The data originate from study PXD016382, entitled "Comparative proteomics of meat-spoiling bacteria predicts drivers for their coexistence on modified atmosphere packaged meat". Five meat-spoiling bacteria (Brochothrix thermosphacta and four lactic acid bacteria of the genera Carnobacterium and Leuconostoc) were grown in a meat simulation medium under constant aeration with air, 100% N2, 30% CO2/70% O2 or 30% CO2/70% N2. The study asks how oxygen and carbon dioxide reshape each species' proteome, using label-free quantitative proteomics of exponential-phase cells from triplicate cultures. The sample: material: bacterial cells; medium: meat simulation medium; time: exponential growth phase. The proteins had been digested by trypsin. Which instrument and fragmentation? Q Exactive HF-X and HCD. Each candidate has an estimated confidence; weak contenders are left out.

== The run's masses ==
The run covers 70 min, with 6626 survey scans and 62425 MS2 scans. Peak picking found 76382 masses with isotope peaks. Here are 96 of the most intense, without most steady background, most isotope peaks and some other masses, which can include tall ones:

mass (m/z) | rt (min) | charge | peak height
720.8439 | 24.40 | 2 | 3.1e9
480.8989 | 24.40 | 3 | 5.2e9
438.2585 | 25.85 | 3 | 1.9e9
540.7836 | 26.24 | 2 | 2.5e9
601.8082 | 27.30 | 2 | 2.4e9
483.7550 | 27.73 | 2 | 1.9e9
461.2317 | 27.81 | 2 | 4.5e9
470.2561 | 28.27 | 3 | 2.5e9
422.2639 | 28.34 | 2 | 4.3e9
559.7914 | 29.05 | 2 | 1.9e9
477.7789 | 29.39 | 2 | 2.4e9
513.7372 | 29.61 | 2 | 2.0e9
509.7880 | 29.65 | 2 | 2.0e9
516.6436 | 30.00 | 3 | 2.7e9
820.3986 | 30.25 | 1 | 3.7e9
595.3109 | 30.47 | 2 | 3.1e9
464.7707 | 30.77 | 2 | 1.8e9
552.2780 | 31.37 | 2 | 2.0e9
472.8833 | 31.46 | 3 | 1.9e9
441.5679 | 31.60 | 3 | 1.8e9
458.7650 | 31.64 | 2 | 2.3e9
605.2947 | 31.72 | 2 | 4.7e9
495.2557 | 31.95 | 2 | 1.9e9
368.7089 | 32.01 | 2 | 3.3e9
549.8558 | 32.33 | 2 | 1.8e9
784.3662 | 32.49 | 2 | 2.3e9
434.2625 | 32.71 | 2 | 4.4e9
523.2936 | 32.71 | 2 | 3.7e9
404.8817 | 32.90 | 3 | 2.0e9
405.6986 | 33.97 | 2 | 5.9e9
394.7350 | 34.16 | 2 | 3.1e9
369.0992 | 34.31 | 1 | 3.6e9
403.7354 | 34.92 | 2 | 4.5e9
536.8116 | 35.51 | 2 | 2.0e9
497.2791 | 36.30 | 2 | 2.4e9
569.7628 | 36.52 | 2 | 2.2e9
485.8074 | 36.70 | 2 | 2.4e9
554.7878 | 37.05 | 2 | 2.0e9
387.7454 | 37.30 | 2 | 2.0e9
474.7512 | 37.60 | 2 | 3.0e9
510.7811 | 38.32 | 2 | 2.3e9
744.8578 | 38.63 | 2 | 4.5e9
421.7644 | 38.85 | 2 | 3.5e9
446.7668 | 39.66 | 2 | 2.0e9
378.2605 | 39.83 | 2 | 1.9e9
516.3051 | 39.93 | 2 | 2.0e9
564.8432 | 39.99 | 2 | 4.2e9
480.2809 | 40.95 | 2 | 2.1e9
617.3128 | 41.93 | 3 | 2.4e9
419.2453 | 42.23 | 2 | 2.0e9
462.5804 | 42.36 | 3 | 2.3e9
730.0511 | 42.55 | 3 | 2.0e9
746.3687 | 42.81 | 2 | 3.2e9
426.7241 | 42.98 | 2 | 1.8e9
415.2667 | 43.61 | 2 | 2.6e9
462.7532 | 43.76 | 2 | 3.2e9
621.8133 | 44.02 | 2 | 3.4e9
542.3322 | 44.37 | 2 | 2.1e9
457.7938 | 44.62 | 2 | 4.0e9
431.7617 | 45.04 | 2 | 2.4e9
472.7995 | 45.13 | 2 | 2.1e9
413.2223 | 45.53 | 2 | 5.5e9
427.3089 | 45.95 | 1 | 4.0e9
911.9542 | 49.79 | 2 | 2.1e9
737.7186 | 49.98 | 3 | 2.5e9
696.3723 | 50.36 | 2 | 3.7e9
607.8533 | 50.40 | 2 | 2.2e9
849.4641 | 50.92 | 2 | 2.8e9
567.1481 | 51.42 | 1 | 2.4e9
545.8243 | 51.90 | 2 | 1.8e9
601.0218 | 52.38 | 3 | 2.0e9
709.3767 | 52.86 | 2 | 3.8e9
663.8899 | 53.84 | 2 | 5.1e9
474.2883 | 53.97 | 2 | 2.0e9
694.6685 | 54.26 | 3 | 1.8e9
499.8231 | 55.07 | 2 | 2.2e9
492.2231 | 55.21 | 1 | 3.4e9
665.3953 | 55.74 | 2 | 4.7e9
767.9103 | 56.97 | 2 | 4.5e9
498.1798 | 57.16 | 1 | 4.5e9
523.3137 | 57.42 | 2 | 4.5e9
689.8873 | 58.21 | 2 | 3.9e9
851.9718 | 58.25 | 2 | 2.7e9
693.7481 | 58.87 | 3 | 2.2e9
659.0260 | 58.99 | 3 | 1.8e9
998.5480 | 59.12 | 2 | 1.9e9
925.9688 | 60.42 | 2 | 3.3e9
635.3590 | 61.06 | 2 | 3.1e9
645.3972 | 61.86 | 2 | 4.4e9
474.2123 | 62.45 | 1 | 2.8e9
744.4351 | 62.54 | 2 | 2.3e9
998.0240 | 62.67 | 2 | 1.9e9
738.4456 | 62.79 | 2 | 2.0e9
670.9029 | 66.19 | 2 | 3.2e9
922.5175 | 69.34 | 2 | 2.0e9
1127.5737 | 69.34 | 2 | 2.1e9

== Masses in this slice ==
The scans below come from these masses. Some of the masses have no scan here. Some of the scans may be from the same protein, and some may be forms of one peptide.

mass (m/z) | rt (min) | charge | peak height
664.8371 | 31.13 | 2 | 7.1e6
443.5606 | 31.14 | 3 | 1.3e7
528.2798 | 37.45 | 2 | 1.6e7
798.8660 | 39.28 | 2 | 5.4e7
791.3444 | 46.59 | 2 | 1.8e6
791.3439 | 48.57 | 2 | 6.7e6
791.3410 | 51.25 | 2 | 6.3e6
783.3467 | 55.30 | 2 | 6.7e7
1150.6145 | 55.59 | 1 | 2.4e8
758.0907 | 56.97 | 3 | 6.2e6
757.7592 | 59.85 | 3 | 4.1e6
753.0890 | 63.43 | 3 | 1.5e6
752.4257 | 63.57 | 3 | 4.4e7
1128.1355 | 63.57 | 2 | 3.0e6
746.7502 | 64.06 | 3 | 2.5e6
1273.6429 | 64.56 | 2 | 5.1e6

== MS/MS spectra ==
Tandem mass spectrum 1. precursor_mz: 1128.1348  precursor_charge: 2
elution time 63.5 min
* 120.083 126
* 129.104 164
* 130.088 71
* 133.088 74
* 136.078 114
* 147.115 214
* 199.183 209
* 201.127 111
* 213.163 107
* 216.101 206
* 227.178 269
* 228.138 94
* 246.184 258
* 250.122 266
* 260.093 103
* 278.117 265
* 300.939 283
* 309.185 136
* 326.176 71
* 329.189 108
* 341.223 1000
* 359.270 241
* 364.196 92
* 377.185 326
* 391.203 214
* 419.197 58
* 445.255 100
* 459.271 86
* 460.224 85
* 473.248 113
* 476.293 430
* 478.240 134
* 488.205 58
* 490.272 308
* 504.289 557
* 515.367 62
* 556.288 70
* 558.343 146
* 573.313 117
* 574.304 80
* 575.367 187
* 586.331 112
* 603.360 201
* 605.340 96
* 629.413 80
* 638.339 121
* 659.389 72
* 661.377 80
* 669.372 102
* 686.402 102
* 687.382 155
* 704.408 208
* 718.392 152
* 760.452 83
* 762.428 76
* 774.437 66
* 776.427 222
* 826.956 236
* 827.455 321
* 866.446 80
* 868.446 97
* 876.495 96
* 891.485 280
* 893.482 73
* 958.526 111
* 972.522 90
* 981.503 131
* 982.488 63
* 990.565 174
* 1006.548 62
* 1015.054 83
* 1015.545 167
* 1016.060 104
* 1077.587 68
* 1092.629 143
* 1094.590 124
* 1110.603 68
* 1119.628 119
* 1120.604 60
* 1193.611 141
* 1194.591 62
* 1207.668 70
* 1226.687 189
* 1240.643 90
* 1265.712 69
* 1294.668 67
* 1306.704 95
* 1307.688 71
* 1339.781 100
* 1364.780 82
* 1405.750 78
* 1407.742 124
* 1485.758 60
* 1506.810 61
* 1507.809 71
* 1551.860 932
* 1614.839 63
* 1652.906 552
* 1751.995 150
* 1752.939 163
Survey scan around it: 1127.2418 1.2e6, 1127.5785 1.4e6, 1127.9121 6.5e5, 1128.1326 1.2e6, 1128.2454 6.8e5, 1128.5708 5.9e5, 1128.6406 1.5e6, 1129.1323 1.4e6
Peaks accounted for:
341.223	b3
1551.860	y14
504.289	b4
1652.906	y15
476.293	a4
377.185	int. NYV
827.455	y15^2+ isotope
490.272	int. LNYV
891.485	y8
227.178	b2
250.122	int. NY-28
278.117	int. NY
246.184	y2
359.270	y3
826.956	y15^2+
776.427	y14^2+
147.115	y1
391.203	int. LNY
199.183	a2
704.408	b6
603.360	b5
1226.687	y11
575.367	a5
990.565	y9
129.104	y1-18
687.382	b6-17
1751.995	y16
478.240	int. NYVT
1119.628	prec-17^2+
136.078	imm(Y)
586.331	b5-17
201.127	int. VT
213.163	int. IV
686.402	b6-18
1339.781	y12
876.495	y16^2+
605.340	y11-17^2+
228.138	int. LN
760.452	y7
1015.054	y18^2+
1364.780	b12
629.413	y6
661.377	int. PDIVHV
130.088	y1-17
326.176	int. PDI
1265.712	b11
1110.603	y10-17
1006.548	y18-17^2+
515.367	y5
Putative peptide: LLNYVTPDIVHVMMNGVIVK
Match confidence: 0.99
From: Fe-S cluster assembly ATPase SufC (sufC, A0AAW9K147)

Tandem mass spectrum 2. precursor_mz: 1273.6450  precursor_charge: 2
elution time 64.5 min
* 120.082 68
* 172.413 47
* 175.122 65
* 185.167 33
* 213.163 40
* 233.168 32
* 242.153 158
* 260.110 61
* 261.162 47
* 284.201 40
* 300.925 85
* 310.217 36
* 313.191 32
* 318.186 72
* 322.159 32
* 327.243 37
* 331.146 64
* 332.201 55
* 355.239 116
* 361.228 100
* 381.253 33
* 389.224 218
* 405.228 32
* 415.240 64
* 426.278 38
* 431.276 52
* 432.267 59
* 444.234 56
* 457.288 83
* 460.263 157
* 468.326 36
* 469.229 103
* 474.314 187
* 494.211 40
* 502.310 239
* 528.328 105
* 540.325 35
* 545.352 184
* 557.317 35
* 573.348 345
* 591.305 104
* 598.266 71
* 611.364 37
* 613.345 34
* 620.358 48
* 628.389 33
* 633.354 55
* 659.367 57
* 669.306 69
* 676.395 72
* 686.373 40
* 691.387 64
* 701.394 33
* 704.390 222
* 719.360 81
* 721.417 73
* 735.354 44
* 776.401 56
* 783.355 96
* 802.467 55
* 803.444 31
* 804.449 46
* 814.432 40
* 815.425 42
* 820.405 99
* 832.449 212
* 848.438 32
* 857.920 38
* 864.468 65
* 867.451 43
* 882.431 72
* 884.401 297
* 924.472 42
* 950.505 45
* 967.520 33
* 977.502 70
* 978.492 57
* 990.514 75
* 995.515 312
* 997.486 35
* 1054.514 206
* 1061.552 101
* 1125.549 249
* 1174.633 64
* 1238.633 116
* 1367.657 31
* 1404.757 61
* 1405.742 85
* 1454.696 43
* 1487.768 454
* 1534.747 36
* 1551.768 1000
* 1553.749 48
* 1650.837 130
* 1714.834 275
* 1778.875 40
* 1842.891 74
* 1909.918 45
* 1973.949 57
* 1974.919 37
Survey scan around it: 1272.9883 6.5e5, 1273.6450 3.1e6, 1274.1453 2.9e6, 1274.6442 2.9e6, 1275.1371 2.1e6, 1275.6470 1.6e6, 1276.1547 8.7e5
Peaks accounted for:
1551.768	y14
1487.768	y14-64
573.348	b6
995.515	b9
884.401	y7
1714.834	y15
1125.549	y10
502.310	b5
704.390	b7
389.224	b4
832.449	b8
1054.514	y9
474.314	a5
545.352	a6
242.153	b3
1650.837	y15-64
355.239	int. IAGI
1238.633	y11
469.229	y3
1061.552	y10-64
361.228	a4
820.405	y7-64
783.355	y6
719.360	y6-64
990.514	y9-64
1842.891	y16
676.395	a7
318.186	int. GLF
977.502	b9-18
669.306	y5
120.082	imm(F)
175.122	y1
1174.633	y11-64
331.146	int. AMQ
260.110	int. MQ
1973.949	y17
978.492	b9-17
444.234	int. LAMQ
332.201	int. FLA
261.162	int. LF
804.449	a8
815.425	b8-17
494.211	int. AMQY
814.432	b8-18
686.373	b7-18
857.920	y15^2+
1534.747	y14-17
997.486	y8
967.520	a9
405.228	y3-64
233.168	int. LF-28
322.159	y2
Putative peptide: AGLFLAMQYPSEIAGITNAEFM(ox)R
Match confidence: 0.99
From: Fe-S cluster assembly ATPase SufC (sufC, A0AAW9K147)

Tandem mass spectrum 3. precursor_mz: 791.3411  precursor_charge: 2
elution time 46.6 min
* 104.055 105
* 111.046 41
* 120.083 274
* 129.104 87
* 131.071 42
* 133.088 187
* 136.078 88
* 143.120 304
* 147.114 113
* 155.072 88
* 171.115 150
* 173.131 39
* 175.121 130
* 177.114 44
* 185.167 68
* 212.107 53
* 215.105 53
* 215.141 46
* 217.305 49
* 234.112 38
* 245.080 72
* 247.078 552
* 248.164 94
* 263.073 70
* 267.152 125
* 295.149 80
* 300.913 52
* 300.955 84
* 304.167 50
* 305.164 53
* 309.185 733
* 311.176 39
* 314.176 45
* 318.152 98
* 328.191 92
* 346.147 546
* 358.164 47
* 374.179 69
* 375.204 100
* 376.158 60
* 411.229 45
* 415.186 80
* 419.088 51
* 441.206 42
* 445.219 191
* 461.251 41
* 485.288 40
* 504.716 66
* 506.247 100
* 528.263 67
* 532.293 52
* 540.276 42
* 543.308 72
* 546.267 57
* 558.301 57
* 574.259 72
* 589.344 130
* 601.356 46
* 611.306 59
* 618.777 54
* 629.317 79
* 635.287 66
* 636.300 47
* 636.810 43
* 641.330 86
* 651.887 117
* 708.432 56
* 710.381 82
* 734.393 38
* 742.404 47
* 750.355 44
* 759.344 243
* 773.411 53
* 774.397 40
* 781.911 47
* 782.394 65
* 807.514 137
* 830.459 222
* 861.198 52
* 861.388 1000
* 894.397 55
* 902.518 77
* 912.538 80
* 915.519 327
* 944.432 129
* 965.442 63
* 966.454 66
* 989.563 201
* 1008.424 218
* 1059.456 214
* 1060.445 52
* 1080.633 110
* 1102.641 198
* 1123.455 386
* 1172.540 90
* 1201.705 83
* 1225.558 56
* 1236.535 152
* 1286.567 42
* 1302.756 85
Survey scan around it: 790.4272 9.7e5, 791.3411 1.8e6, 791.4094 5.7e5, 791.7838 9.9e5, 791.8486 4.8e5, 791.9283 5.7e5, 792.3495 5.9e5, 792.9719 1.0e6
Peaks accounted for:
861.388	y7
247.078	b2
346.147	b3
1123.455	y9
759.344	prec-64^2+
1008.424	y8
1059.456	y9-64
1236.535	y10
175.121	y1
944.432	y8-64
104.055	imm(M)
506.247	y4
375.204	y3
318.152	a3
328.191	int. DVL
1172.540	y10-64
574.259	b5
504.716	y8^2+
635.287	y5
376.158	int. LDM(ox)
546.267	a5
618.777	y10^2+
304.167	y2
Putative peptide: MDVLDM(ox)PEEMAER
Match confidence: 0.99
From: Fe-S cluster assembly ATPase SufC (sufC, A0AAW9K147)

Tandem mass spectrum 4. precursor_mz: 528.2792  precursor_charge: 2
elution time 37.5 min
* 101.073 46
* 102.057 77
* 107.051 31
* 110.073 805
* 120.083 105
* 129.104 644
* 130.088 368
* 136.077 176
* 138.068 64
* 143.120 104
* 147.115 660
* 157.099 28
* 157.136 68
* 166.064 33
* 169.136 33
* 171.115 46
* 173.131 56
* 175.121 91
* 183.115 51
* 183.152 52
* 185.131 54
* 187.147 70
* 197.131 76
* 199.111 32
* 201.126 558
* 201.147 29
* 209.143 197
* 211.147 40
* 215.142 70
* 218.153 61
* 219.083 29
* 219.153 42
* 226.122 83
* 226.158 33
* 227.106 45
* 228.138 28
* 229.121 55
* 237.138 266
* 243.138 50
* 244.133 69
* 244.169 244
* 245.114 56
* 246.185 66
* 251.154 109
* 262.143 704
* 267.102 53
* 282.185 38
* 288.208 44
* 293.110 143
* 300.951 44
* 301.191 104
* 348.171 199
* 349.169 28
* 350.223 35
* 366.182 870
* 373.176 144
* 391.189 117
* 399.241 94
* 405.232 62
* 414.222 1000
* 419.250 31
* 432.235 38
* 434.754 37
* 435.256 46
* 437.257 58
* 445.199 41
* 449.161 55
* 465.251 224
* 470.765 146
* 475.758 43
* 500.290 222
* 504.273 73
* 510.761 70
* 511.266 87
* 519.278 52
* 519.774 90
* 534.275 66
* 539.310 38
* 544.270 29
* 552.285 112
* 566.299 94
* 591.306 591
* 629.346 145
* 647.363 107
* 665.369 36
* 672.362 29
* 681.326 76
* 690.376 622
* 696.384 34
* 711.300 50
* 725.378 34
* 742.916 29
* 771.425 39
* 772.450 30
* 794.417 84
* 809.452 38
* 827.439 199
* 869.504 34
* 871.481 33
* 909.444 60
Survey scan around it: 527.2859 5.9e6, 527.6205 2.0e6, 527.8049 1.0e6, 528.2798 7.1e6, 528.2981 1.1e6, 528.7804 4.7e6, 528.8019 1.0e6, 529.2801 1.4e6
Peaks accounted for:
414.222	y7^2+
366.182	b3
110.073	imm(H)
262.143	y2
147.115	y1
129.104	y1-18
690.376	y6
591.306	y5
201.126	a2
130.088	y1-17
237.138	int. HV
465.251	b4
348.171	b3-18
827.439	y7
209.143	int. HV-28
470.765	y8^2+
373.176	y3-18
391.189	y3
552.285	b5
251.154	int. LH
647.363	b6-18
794.417	b7
102.057	imm(E)
504.273	y4
215.142	int. IE-28
244.133	y2-18
534.275	b5-18
909.444	b8
437.257	a4
245.114	y2-17
229.121	b2
519.278	prec-18^2+
243.138	int. IE
445.199	int. SIED
665.369	b6
350.223	int. LHV
672.362	y6-18
Putative peptide: DLHVSIEDK
Match confidence: 0.99
From: Fe-S cluster assembly ATPase SufC (sufC, A0AAW9K147)

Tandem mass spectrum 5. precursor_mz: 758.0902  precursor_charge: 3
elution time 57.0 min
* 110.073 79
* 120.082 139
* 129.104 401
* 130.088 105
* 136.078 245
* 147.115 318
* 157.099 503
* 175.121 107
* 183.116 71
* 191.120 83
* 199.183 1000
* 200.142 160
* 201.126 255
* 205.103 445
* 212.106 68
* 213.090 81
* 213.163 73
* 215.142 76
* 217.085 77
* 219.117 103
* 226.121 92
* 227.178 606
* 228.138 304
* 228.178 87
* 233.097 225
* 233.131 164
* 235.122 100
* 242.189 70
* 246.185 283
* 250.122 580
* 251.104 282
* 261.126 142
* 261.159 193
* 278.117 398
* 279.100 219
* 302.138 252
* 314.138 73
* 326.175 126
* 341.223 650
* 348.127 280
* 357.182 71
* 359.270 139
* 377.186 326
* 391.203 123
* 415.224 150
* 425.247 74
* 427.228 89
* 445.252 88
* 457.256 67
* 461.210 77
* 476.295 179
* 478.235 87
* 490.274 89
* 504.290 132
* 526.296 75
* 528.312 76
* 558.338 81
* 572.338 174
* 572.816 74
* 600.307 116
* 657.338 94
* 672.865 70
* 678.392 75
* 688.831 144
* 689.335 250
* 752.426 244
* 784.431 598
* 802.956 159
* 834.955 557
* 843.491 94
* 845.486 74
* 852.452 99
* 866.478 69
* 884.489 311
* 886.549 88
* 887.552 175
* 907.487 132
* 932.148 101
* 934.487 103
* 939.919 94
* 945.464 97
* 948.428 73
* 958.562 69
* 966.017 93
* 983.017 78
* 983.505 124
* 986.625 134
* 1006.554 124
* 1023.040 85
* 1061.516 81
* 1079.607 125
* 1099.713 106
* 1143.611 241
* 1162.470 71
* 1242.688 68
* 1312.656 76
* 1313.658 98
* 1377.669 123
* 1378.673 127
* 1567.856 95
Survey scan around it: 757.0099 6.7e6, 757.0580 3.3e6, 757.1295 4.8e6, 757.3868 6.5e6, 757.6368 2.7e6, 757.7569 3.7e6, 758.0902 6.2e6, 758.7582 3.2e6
Peaks accounted for:
199.183	a2
341.223	b3
227.178	b2
784.431	y14^2+
834.955	y15^2+
129.104	y1-18
377.186	int. NYV
147.115	y1
884.489	y16^2+
246.185	y2
136.078	imm(Y)
752.426	y14-64^2+
1143.611	y10
476.295	a4
802.956	y15-64^2+
359.270	y3
504.290	b4
907.487	y8
326.175	int. PDI
1006.554	y9
391.203	int. LNY
130.088	y1-17
1567.856	y14
843.491	y8-64
966.017	y17^2+
490.274	int. LNYV
427.228	int. TPDI
478.235	int. NYVT
1023.040	y18^2+
110.073	imm(H)
678.392	y12^2+
425.247	int. PDIV
314.138	int. TPD
1242.688	y11
Putative peptide: LLNYVTPDIVHVMM(ox)NGVIVK isolated at M+1
Match confidence: 0.60
Other contenders: LLNYVTPDIVHVM(ox)MNGVIVK isolated at M+1 0.35
Localization is not certain.
From: Fe-S cluster assembly ATPase SufC (sufC, A0AAW9K147)

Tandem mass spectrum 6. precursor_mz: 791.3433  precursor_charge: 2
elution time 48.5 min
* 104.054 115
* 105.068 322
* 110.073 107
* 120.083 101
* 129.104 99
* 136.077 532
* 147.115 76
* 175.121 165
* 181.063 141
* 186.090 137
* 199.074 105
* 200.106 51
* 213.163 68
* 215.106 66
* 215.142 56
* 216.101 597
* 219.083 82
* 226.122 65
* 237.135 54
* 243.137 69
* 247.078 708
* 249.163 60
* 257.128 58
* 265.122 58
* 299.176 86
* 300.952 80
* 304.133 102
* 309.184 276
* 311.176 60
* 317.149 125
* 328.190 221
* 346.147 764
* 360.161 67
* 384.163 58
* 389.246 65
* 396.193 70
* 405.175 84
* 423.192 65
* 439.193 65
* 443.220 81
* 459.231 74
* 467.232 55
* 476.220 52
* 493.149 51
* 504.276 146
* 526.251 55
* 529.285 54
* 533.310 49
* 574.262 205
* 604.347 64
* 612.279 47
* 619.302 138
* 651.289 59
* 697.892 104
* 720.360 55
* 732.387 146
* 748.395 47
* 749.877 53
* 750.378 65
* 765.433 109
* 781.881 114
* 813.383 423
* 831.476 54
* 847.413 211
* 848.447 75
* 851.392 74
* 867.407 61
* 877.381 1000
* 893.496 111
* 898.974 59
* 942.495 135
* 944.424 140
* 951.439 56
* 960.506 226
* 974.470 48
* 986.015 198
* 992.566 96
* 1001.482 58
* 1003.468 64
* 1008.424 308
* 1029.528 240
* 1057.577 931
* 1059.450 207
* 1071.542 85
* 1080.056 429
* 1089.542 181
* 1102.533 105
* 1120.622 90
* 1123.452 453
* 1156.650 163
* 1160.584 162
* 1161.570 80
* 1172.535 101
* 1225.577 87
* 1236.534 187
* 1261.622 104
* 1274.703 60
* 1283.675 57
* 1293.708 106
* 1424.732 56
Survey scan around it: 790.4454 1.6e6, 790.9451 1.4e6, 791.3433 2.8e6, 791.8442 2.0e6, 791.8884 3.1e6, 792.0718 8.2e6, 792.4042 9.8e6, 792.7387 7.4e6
Same precursor as scan 3, but 2 min later. A modification may sit on another residue here, which would move the fragments between the two sites. The peaks in common include scan 3's b2, b3, b5, y1, y8, y9 and y10.
Peaks accounted for:
877.381	y7
346.147	b3
247.078	b2
1123.452	y9
813.383	y7-64
1008.424	y8
328.190	int. DVL
1059.450	y9-64
574.262	b5
1236.534	y10
175.121	y1
944.424	y8-64
104.054	imm(M)
1172.535	y10-64
219.083	a2
443.220	int. DVLD
459.231	b4
360.161	int. LDM
439.193	y7^2+
651.289	y5
Putative peptide: MDVLDMPEEM(ox)AER
Match confidence: 0.99
From: Fe-S cluster assembly ATPase SufC (sufC, A0AAW9K147)
Another precursor seems to contribute: SQTSSSTLSAMHVPENLATSAVR/3 at m/z 792.07, with b2 216.101, b3 317.149, y5 533.310, y6 604.347, y8 831.476, y10 1057.577, y11 1156.650, y12 1293.708

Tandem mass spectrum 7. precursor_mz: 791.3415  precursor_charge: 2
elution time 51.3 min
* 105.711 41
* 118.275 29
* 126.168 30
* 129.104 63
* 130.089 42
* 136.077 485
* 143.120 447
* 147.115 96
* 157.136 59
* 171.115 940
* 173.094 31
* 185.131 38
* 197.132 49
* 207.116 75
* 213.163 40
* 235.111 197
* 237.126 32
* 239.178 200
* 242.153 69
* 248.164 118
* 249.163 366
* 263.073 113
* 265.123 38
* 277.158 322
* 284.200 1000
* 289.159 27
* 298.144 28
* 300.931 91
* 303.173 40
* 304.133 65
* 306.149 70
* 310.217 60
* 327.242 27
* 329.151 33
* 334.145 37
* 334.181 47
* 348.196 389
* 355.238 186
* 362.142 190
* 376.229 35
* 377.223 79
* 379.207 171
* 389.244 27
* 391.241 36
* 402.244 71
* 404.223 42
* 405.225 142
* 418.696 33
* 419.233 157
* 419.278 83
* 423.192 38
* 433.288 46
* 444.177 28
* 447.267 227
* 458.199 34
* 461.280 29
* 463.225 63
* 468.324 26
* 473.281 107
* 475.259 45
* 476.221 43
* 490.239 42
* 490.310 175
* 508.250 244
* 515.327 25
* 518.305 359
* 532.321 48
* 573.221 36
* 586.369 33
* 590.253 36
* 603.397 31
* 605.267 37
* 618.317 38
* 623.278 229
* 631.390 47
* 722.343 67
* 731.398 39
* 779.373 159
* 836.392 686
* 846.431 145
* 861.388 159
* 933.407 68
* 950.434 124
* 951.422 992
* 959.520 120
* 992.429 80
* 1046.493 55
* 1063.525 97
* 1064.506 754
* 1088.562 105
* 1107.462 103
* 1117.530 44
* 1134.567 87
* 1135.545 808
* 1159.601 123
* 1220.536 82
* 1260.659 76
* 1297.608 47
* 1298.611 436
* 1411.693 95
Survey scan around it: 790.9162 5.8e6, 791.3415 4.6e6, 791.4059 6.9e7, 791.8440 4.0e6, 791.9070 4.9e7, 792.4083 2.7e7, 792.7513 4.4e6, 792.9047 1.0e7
Peaks accounted for:
362.142	b3
861.388	y7
263.073	b2
1107.462	y9
1220.536	y10
992.429	y8
334.145	a3
590.253	b5
298.144	b3-64
Putative peptide: M(ox)DVLDMPEEMAER
Match confidence: 0.90
From: Fe-S cluster assembly ATPase SufC (sufC, A0AAW9K147)
Another precursor seems to contribute: AVLYAINGGVDEMTK/2 at m/z 790.92, with y1 147.115, b2 171.115, y2 248.164, b3 284.200, y3 379.207, b4 447.267, y4 508.250, b5 518.305, y5 623.278, b6 631.390, y6 722.343, y7 779.373, y8 836.392, y9 950.434, y10 1063.525, y11 1134.567

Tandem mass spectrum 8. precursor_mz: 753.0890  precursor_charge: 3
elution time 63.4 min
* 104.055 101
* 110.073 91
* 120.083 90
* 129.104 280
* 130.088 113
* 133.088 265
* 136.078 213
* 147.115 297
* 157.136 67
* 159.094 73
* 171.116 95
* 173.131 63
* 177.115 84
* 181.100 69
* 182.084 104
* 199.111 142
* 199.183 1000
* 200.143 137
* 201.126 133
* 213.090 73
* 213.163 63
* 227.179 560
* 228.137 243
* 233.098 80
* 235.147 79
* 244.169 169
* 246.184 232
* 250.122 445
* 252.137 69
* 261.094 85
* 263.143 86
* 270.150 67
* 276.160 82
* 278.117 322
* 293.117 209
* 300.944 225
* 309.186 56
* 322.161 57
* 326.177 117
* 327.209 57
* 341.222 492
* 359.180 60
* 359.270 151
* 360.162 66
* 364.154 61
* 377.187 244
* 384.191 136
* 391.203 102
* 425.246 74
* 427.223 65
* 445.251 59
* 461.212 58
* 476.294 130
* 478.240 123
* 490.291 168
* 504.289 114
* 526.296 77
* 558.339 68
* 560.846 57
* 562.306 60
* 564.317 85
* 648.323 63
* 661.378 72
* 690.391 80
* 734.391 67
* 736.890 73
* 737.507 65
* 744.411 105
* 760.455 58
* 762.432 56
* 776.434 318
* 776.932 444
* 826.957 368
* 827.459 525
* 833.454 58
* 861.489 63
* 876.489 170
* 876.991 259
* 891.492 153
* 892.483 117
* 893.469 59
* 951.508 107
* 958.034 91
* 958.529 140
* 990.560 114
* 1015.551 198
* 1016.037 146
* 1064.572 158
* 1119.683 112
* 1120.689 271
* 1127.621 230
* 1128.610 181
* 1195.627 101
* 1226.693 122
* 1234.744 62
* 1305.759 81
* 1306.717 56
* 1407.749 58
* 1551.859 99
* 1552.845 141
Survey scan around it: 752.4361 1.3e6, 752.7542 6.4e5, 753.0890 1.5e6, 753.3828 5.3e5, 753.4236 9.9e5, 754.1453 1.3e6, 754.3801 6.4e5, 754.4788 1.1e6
Peaks accounted for:
199.183	a2
227.179	b2
827.459	y15^2+ isotope
341.222	b3
776.932	y14^2+ isotope
826.957	y15^2+
776.434	y14^2+
147.115	y1
129.104	y1-18
876.991	y16^2+ isotope
377.187	int. NYV
246.184	y2
1127.621	y10
136.078	imm(Y)
876.489	y16^2+
891.492	y8
359.270	y3
958.529	y17^2+ isotope
476.294	a4
478.240	int. NYVT
1226.693	y11
326.177	int. PDI
504.289	b4
990.560	y9
130.088	y1-17
391.203	int. LNY
104.055	imm(M)
1551.859	y14
958.034	y17^2+
110.073	imm(H)
564.317	y10^2+
425.246	int. PDIV
661.378	int. PDIVHV
427.223	int. TPDI
562.306	int. PDIVH
760.455	y7
Putative peptide: LLNYVTPDIVHVMMNGVIVK isolated at M+2
Match confidence: 0.95
From: Fe-S cluster assembly ATPase SufC (sufC, A0AAW9K147)

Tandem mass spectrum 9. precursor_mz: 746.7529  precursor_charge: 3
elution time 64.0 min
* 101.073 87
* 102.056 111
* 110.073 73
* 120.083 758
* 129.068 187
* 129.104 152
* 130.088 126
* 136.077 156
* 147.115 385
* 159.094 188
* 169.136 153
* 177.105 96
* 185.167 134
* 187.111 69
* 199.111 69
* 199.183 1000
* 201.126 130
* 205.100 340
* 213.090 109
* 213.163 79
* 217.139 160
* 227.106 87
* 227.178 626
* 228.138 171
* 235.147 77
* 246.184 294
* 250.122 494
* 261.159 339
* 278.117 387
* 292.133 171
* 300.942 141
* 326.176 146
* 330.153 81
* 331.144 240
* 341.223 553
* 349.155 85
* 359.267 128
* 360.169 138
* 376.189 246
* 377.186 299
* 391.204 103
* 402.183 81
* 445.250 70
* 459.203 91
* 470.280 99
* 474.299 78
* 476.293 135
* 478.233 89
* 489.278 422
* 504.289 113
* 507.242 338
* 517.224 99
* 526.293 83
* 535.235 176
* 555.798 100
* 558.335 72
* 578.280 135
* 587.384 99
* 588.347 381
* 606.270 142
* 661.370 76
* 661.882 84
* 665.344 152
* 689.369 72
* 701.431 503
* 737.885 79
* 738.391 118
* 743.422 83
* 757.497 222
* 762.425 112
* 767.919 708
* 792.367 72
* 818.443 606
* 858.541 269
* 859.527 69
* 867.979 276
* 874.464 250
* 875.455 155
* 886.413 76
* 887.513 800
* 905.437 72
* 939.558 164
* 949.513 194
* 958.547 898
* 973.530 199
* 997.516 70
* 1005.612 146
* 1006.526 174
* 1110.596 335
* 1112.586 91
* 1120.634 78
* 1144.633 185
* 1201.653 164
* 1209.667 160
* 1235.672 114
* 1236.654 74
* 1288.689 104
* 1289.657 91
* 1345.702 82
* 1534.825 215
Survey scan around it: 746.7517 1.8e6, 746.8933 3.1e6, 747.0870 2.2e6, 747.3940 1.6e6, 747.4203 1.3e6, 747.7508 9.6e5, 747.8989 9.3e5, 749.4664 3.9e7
Relative to scan 1, this peptide measures about 17.02 Da lighter. The peaks in common include scan 1's b2, b3, b4, y1, y2 and y3. Moved by the same mass: that scan's y7 to 743.422, y8 to 874.464, y9 to 973.530, y11 to 1209.667, y14 to 1534.825.
Peaks accounted for:
199.183	a2
767.919	y14^2+
227.178	b2
818.443	y15^2+
341.223	b3
147.115	y1
1110.596	y10
377.186	int. NYV
246.184	y2
867.979	y16^2+
874.464	y8
1534.825	y14
973.530	y9
949.513	y17^2+
1006.526	y18^2+
1209.667	y11
136.077	imm(Y)
129.104	y1-18
326.176	int. PDI
476.293	a4
359.267	y3
130.088	y1-17
504.289	b4
391.204	int. LNY
555.798	y10^2+
478.233	int. NYVT
661.882	y12^2+
743.422	y7
110.073	imm(H)
Putative peptide: LLNYVTPDIVHVMMN(-nh3)GVIVK
Match confidence: 0.65
From: Fe-S cluster assembly ATPase SufC (sufC, A0AAW9K147), if the peptide is right

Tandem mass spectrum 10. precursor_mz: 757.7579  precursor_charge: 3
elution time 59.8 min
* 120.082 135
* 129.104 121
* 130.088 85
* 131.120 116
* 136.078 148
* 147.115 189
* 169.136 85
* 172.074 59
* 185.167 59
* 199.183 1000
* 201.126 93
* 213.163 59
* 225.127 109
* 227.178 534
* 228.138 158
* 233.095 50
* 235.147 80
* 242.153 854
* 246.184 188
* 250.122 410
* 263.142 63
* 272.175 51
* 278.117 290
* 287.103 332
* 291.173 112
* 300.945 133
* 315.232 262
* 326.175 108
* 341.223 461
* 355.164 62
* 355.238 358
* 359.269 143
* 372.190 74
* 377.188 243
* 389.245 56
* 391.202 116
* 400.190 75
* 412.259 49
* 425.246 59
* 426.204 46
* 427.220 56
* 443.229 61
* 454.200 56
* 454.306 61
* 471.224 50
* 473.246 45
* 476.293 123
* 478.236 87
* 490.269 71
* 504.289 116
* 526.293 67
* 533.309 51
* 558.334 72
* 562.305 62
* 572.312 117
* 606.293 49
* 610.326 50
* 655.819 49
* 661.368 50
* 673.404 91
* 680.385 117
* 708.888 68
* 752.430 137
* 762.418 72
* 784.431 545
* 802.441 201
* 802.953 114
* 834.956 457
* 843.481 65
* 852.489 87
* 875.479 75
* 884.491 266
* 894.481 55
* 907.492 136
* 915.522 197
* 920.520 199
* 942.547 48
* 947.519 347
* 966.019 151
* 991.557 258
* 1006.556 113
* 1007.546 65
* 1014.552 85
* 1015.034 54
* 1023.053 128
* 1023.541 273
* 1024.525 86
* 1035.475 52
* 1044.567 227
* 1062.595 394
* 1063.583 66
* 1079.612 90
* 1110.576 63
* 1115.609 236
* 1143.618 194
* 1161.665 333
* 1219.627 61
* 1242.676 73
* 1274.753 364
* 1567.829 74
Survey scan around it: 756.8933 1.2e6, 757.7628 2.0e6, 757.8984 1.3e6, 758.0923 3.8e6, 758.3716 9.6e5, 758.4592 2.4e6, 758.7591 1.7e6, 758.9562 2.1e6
Relative to scan 1, the neutral mass is about 16.00 Da heavier. The peaks in common include that scan's b2, b3, b4, y1, y2 and y3. Shifted by that mass, divided by the ion's charge: scan 1's y8 to 907.492, y9 to 1006.556, y11 to 1242.676, y14^2+ to 784.431, y15^2+ to 834.956.
Peaks accounted for:
199.183	a2
784.431	y14^2+
227.178	b2
341.223	b3
834.956	y15^2+
884.491	y16^2+
377.188	int. NYV
1143.618	y10
147.115	y1
246.184	y2
966.019	y17^2+
136.078	imm(Y)
359.269	y3
752.430	y14-64^2+
907.492	y8
1023.053	y18^2+
476.293	a4
129.104	y1-18
572.312	y10^2+
504.289	b4
391.202	int. LNY
802.953	y15-64^2+
1006.556	y9
326.175	int. PDI
1079.612	y10-64
478.236	int. NYVT
852.489	y16-64^2+
130.088	y1-17
875.479	y16-18^2+
1242.676	y11
490.269	int. LNYV
843.481	y8-64
562.305	int. PDIVH
425.246	int. PDIV
Putative peptide: LLNYVTPDIVHVMM(ox)NGVIVK
Match confidence: 0.55
Other contenders: LLNYVTPDIVHVM(ox)MNGVIVK 0.40
Localization is not certain.
From: Fe-S cluster assembly ATPase SufC (sufC, A0AAW9K147)
Another precursor seems to contribute: IQIVAAGDVFILEK/2 at m/z 758.46, with b2 242.153, b3 355.238, y3 389.245, b4 454.306, y8 920.520, y9 991.557, y10 1062.595, y11 1161.665, y12 1274.753

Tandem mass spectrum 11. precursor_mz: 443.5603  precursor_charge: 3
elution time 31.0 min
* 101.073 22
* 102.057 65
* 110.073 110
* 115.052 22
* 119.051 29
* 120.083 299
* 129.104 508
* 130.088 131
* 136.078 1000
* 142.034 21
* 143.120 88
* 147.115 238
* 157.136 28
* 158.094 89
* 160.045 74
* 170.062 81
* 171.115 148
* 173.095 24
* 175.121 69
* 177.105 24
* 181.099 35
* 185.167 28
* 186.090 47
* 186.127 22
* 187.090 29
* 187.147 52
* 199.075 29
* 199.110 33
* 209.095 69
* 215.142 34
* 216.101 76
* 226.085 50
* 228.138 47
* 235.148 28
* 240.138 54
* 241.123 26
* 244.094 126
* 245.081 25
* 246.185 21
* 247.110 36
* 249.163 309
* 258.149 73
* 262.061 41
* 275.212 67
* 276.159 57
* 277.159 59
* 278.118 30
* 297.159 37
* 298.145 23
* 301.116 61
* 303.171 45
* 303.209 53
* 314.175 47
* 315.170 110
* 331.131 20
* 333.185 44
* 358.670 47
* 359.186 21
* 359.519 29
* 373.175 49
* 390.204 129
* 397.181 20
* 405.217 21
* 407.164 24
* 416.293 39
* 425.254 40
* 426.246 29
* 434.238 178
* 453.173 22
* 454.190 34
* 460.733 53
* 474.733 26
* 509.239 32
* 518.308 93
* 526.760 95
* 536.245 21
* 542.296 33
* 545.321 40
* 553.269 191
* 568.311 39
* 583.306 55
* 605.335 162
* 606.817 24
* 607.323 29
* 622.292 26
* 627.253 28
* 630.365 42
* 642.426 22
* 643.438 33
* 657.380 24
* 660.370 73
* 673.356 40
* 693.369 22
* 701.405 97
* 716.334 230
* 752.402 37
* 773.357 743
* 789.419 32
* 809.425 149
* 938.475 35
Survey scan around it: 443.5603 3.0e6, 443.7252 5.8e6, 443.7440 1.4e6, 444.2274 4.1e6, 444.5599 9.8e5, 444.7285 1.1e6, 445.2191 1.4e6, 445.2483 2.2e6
Peaks accounted for:
136.078	imm(Y)
129.104	y1-18
249.163	a2
120.083	imm(F)
147.115	y1
605.335	y6
809.425	y8
130.088	y1-17
244.094	int. GGE
315.170	int. GEK
526.760	y10^2+
518.308	y5
275.212	y2
102.057	imm(E)
277.159	b2
583.306	y11^2+
460.733	y9-18^2+
226.085	int. GGE-18
303.171	y6^2+
297.159	int. GEK-18
752.402	y7
938.475	y9
405.217	y8^2+
331.131	int. SGGE
Putative peptide: YLNEGFSGGEKK
Match confidence: 0.99
From: Fe-S cluster assembly ATPase SufC (sufC, A0AAW9K147)
Another precursor seems to contribute: LGYYNEK/2 at m/z 443.72, with b2 171.115, y2 276.159, y3 390.204, y4 553.269, y5 716.334, y6 773.357

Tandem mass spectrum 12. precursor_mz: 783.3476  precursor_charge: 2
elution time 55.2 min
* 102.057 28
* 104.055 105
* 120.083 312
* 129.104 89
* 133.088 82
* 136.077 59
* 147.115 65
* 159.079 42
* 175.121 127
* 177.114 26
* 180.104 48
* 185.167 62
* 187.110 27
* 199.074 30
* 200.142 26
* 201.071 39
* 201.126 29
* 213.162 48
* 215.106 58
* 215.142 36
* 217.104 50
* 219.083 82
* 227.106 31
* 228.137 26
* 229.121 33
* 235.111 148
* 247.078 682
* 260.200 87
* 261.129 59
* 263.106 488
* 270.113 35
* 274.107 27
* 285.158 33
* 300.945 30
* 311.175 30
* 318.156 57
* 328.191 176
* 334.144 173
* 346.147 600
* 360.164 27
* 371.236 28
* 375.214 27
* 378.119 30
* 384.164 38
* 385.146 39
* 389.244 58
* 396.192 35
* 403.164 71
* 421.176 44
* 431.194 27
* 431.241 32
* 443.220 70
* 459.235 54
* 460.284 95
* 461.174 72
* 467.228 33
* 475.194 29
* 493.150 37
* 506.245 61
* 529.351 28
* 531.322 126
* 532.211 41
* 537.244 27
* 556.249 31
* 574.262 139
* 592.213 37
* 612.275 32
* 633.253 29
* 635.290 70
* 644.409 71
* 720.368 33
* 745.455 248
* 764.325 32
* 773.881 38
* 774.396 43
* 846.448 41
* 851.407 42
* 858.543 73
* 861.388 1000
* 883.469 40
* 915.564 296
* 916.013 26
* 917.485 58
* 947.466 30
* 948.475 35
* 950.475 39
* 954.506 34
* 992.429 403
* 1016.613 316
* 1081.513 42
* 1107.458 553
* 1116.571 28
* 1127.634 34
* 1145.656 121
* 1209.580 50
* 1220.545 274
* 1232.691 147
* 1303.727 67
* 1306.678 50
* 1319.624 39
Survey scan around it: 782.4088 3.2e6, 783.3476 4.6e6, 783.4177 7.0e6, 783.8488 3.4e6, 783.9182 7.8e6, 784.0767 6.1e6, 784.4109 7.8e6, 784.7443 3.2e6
Compared with scan 3, this peptide measures about 15.99 Da lighter. The peaks in common include scan 3's b2, b3, b5, y1, y4, y5 and y7. Shifted by that mass: scan 3's y8 to 992.429, y9 to 1107.458, y10 to 1220.545.
Peaks accounted for:
861.388	y7
247.078	b2
346.147	b3
1107.458	y9
992.429	y8
1220.545	y10
328.191	int. DVL
574.262	b5
175.121	y1
104.055	imm(M)
219.083	a2
461.174	int. EEMA
635.290	y5
443.220	int. DVLD
185.167	int. VL-28
506.245	y4
215.106	int. DV
318.156	a3
459.235	b4
213.162	int. VL
1319.624	y11
229.121	int. LD
431.241	a4
556.249	b5-18
227.106	int. PE
201.126	int. LD-28
102.057	imm(E)
431.194	y7^2+
360.164	int. LDM
187.110	int. DV-28
Putative peptide: MDVLDMPEEMAER
Match confidence: 0.99
From: Fe-S cluster assembly ATPase SufC (sufC, A0AAW9K147)

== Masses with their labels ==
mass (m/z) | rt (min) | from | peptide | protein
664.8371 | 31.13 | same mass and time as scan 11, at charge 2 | YLNEGFSGGEKK | sufC
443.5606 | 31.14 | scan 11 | YLNEGFSGGEKK | sufC
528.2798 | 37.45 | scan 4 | DLHVSIEDK | sufC
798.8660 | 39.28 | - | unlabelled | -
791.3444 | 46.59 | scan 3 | MDVLDM(ox)PEEMAER | sufC
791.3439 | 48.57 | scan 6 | MDVLDMPEEM(ox)AER | sufC
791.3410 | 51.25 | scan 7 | M(ox)DVLDMPEEMAER | sufC
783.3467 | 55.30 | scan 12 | MDVLDMPEEMAER | sufC
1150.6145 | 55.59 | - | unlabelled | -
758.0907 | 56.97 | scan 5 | LLNYVTPDIVHVMM(ox)NGVIVK isolated at M+1 (site uncertain) | sufC
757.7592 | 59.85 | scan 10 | LLNYVTPDIVHVMM(ox)NGVIVK (site uncertain) | sufC
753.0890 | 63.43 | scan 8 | LLNYVTPDIVHVMMNGVIVK isolated at M+2 | sufC
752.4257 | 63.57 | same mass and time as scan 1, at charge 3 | LLNYVTPDIVHVMMNGVIVK | sufC
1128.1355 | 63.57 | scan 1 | LLNYVTPDIVHVMMNGVIVK | sufC
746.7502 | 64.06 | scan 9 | LLNYVTPDIVHVMMN(-nh3)GVIVK (uncertain) | sufC, if the peptide is right
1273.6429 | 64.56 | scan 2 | AGLFLAMQYPSEIAGITNAEFM(ox)R | sufC

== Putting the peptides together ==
- Scans 1, 2, 3, 4, 5, 6, 7, 8, 10, 11 and 12: 5 peptides of Fe-S cluster assembly ATPase SufC (sufC, A0AAW9K147). These scans cover residues 8-16, 80-102, 128-152 and 207-226 of its 257 residues. Scan 9 may belong here too.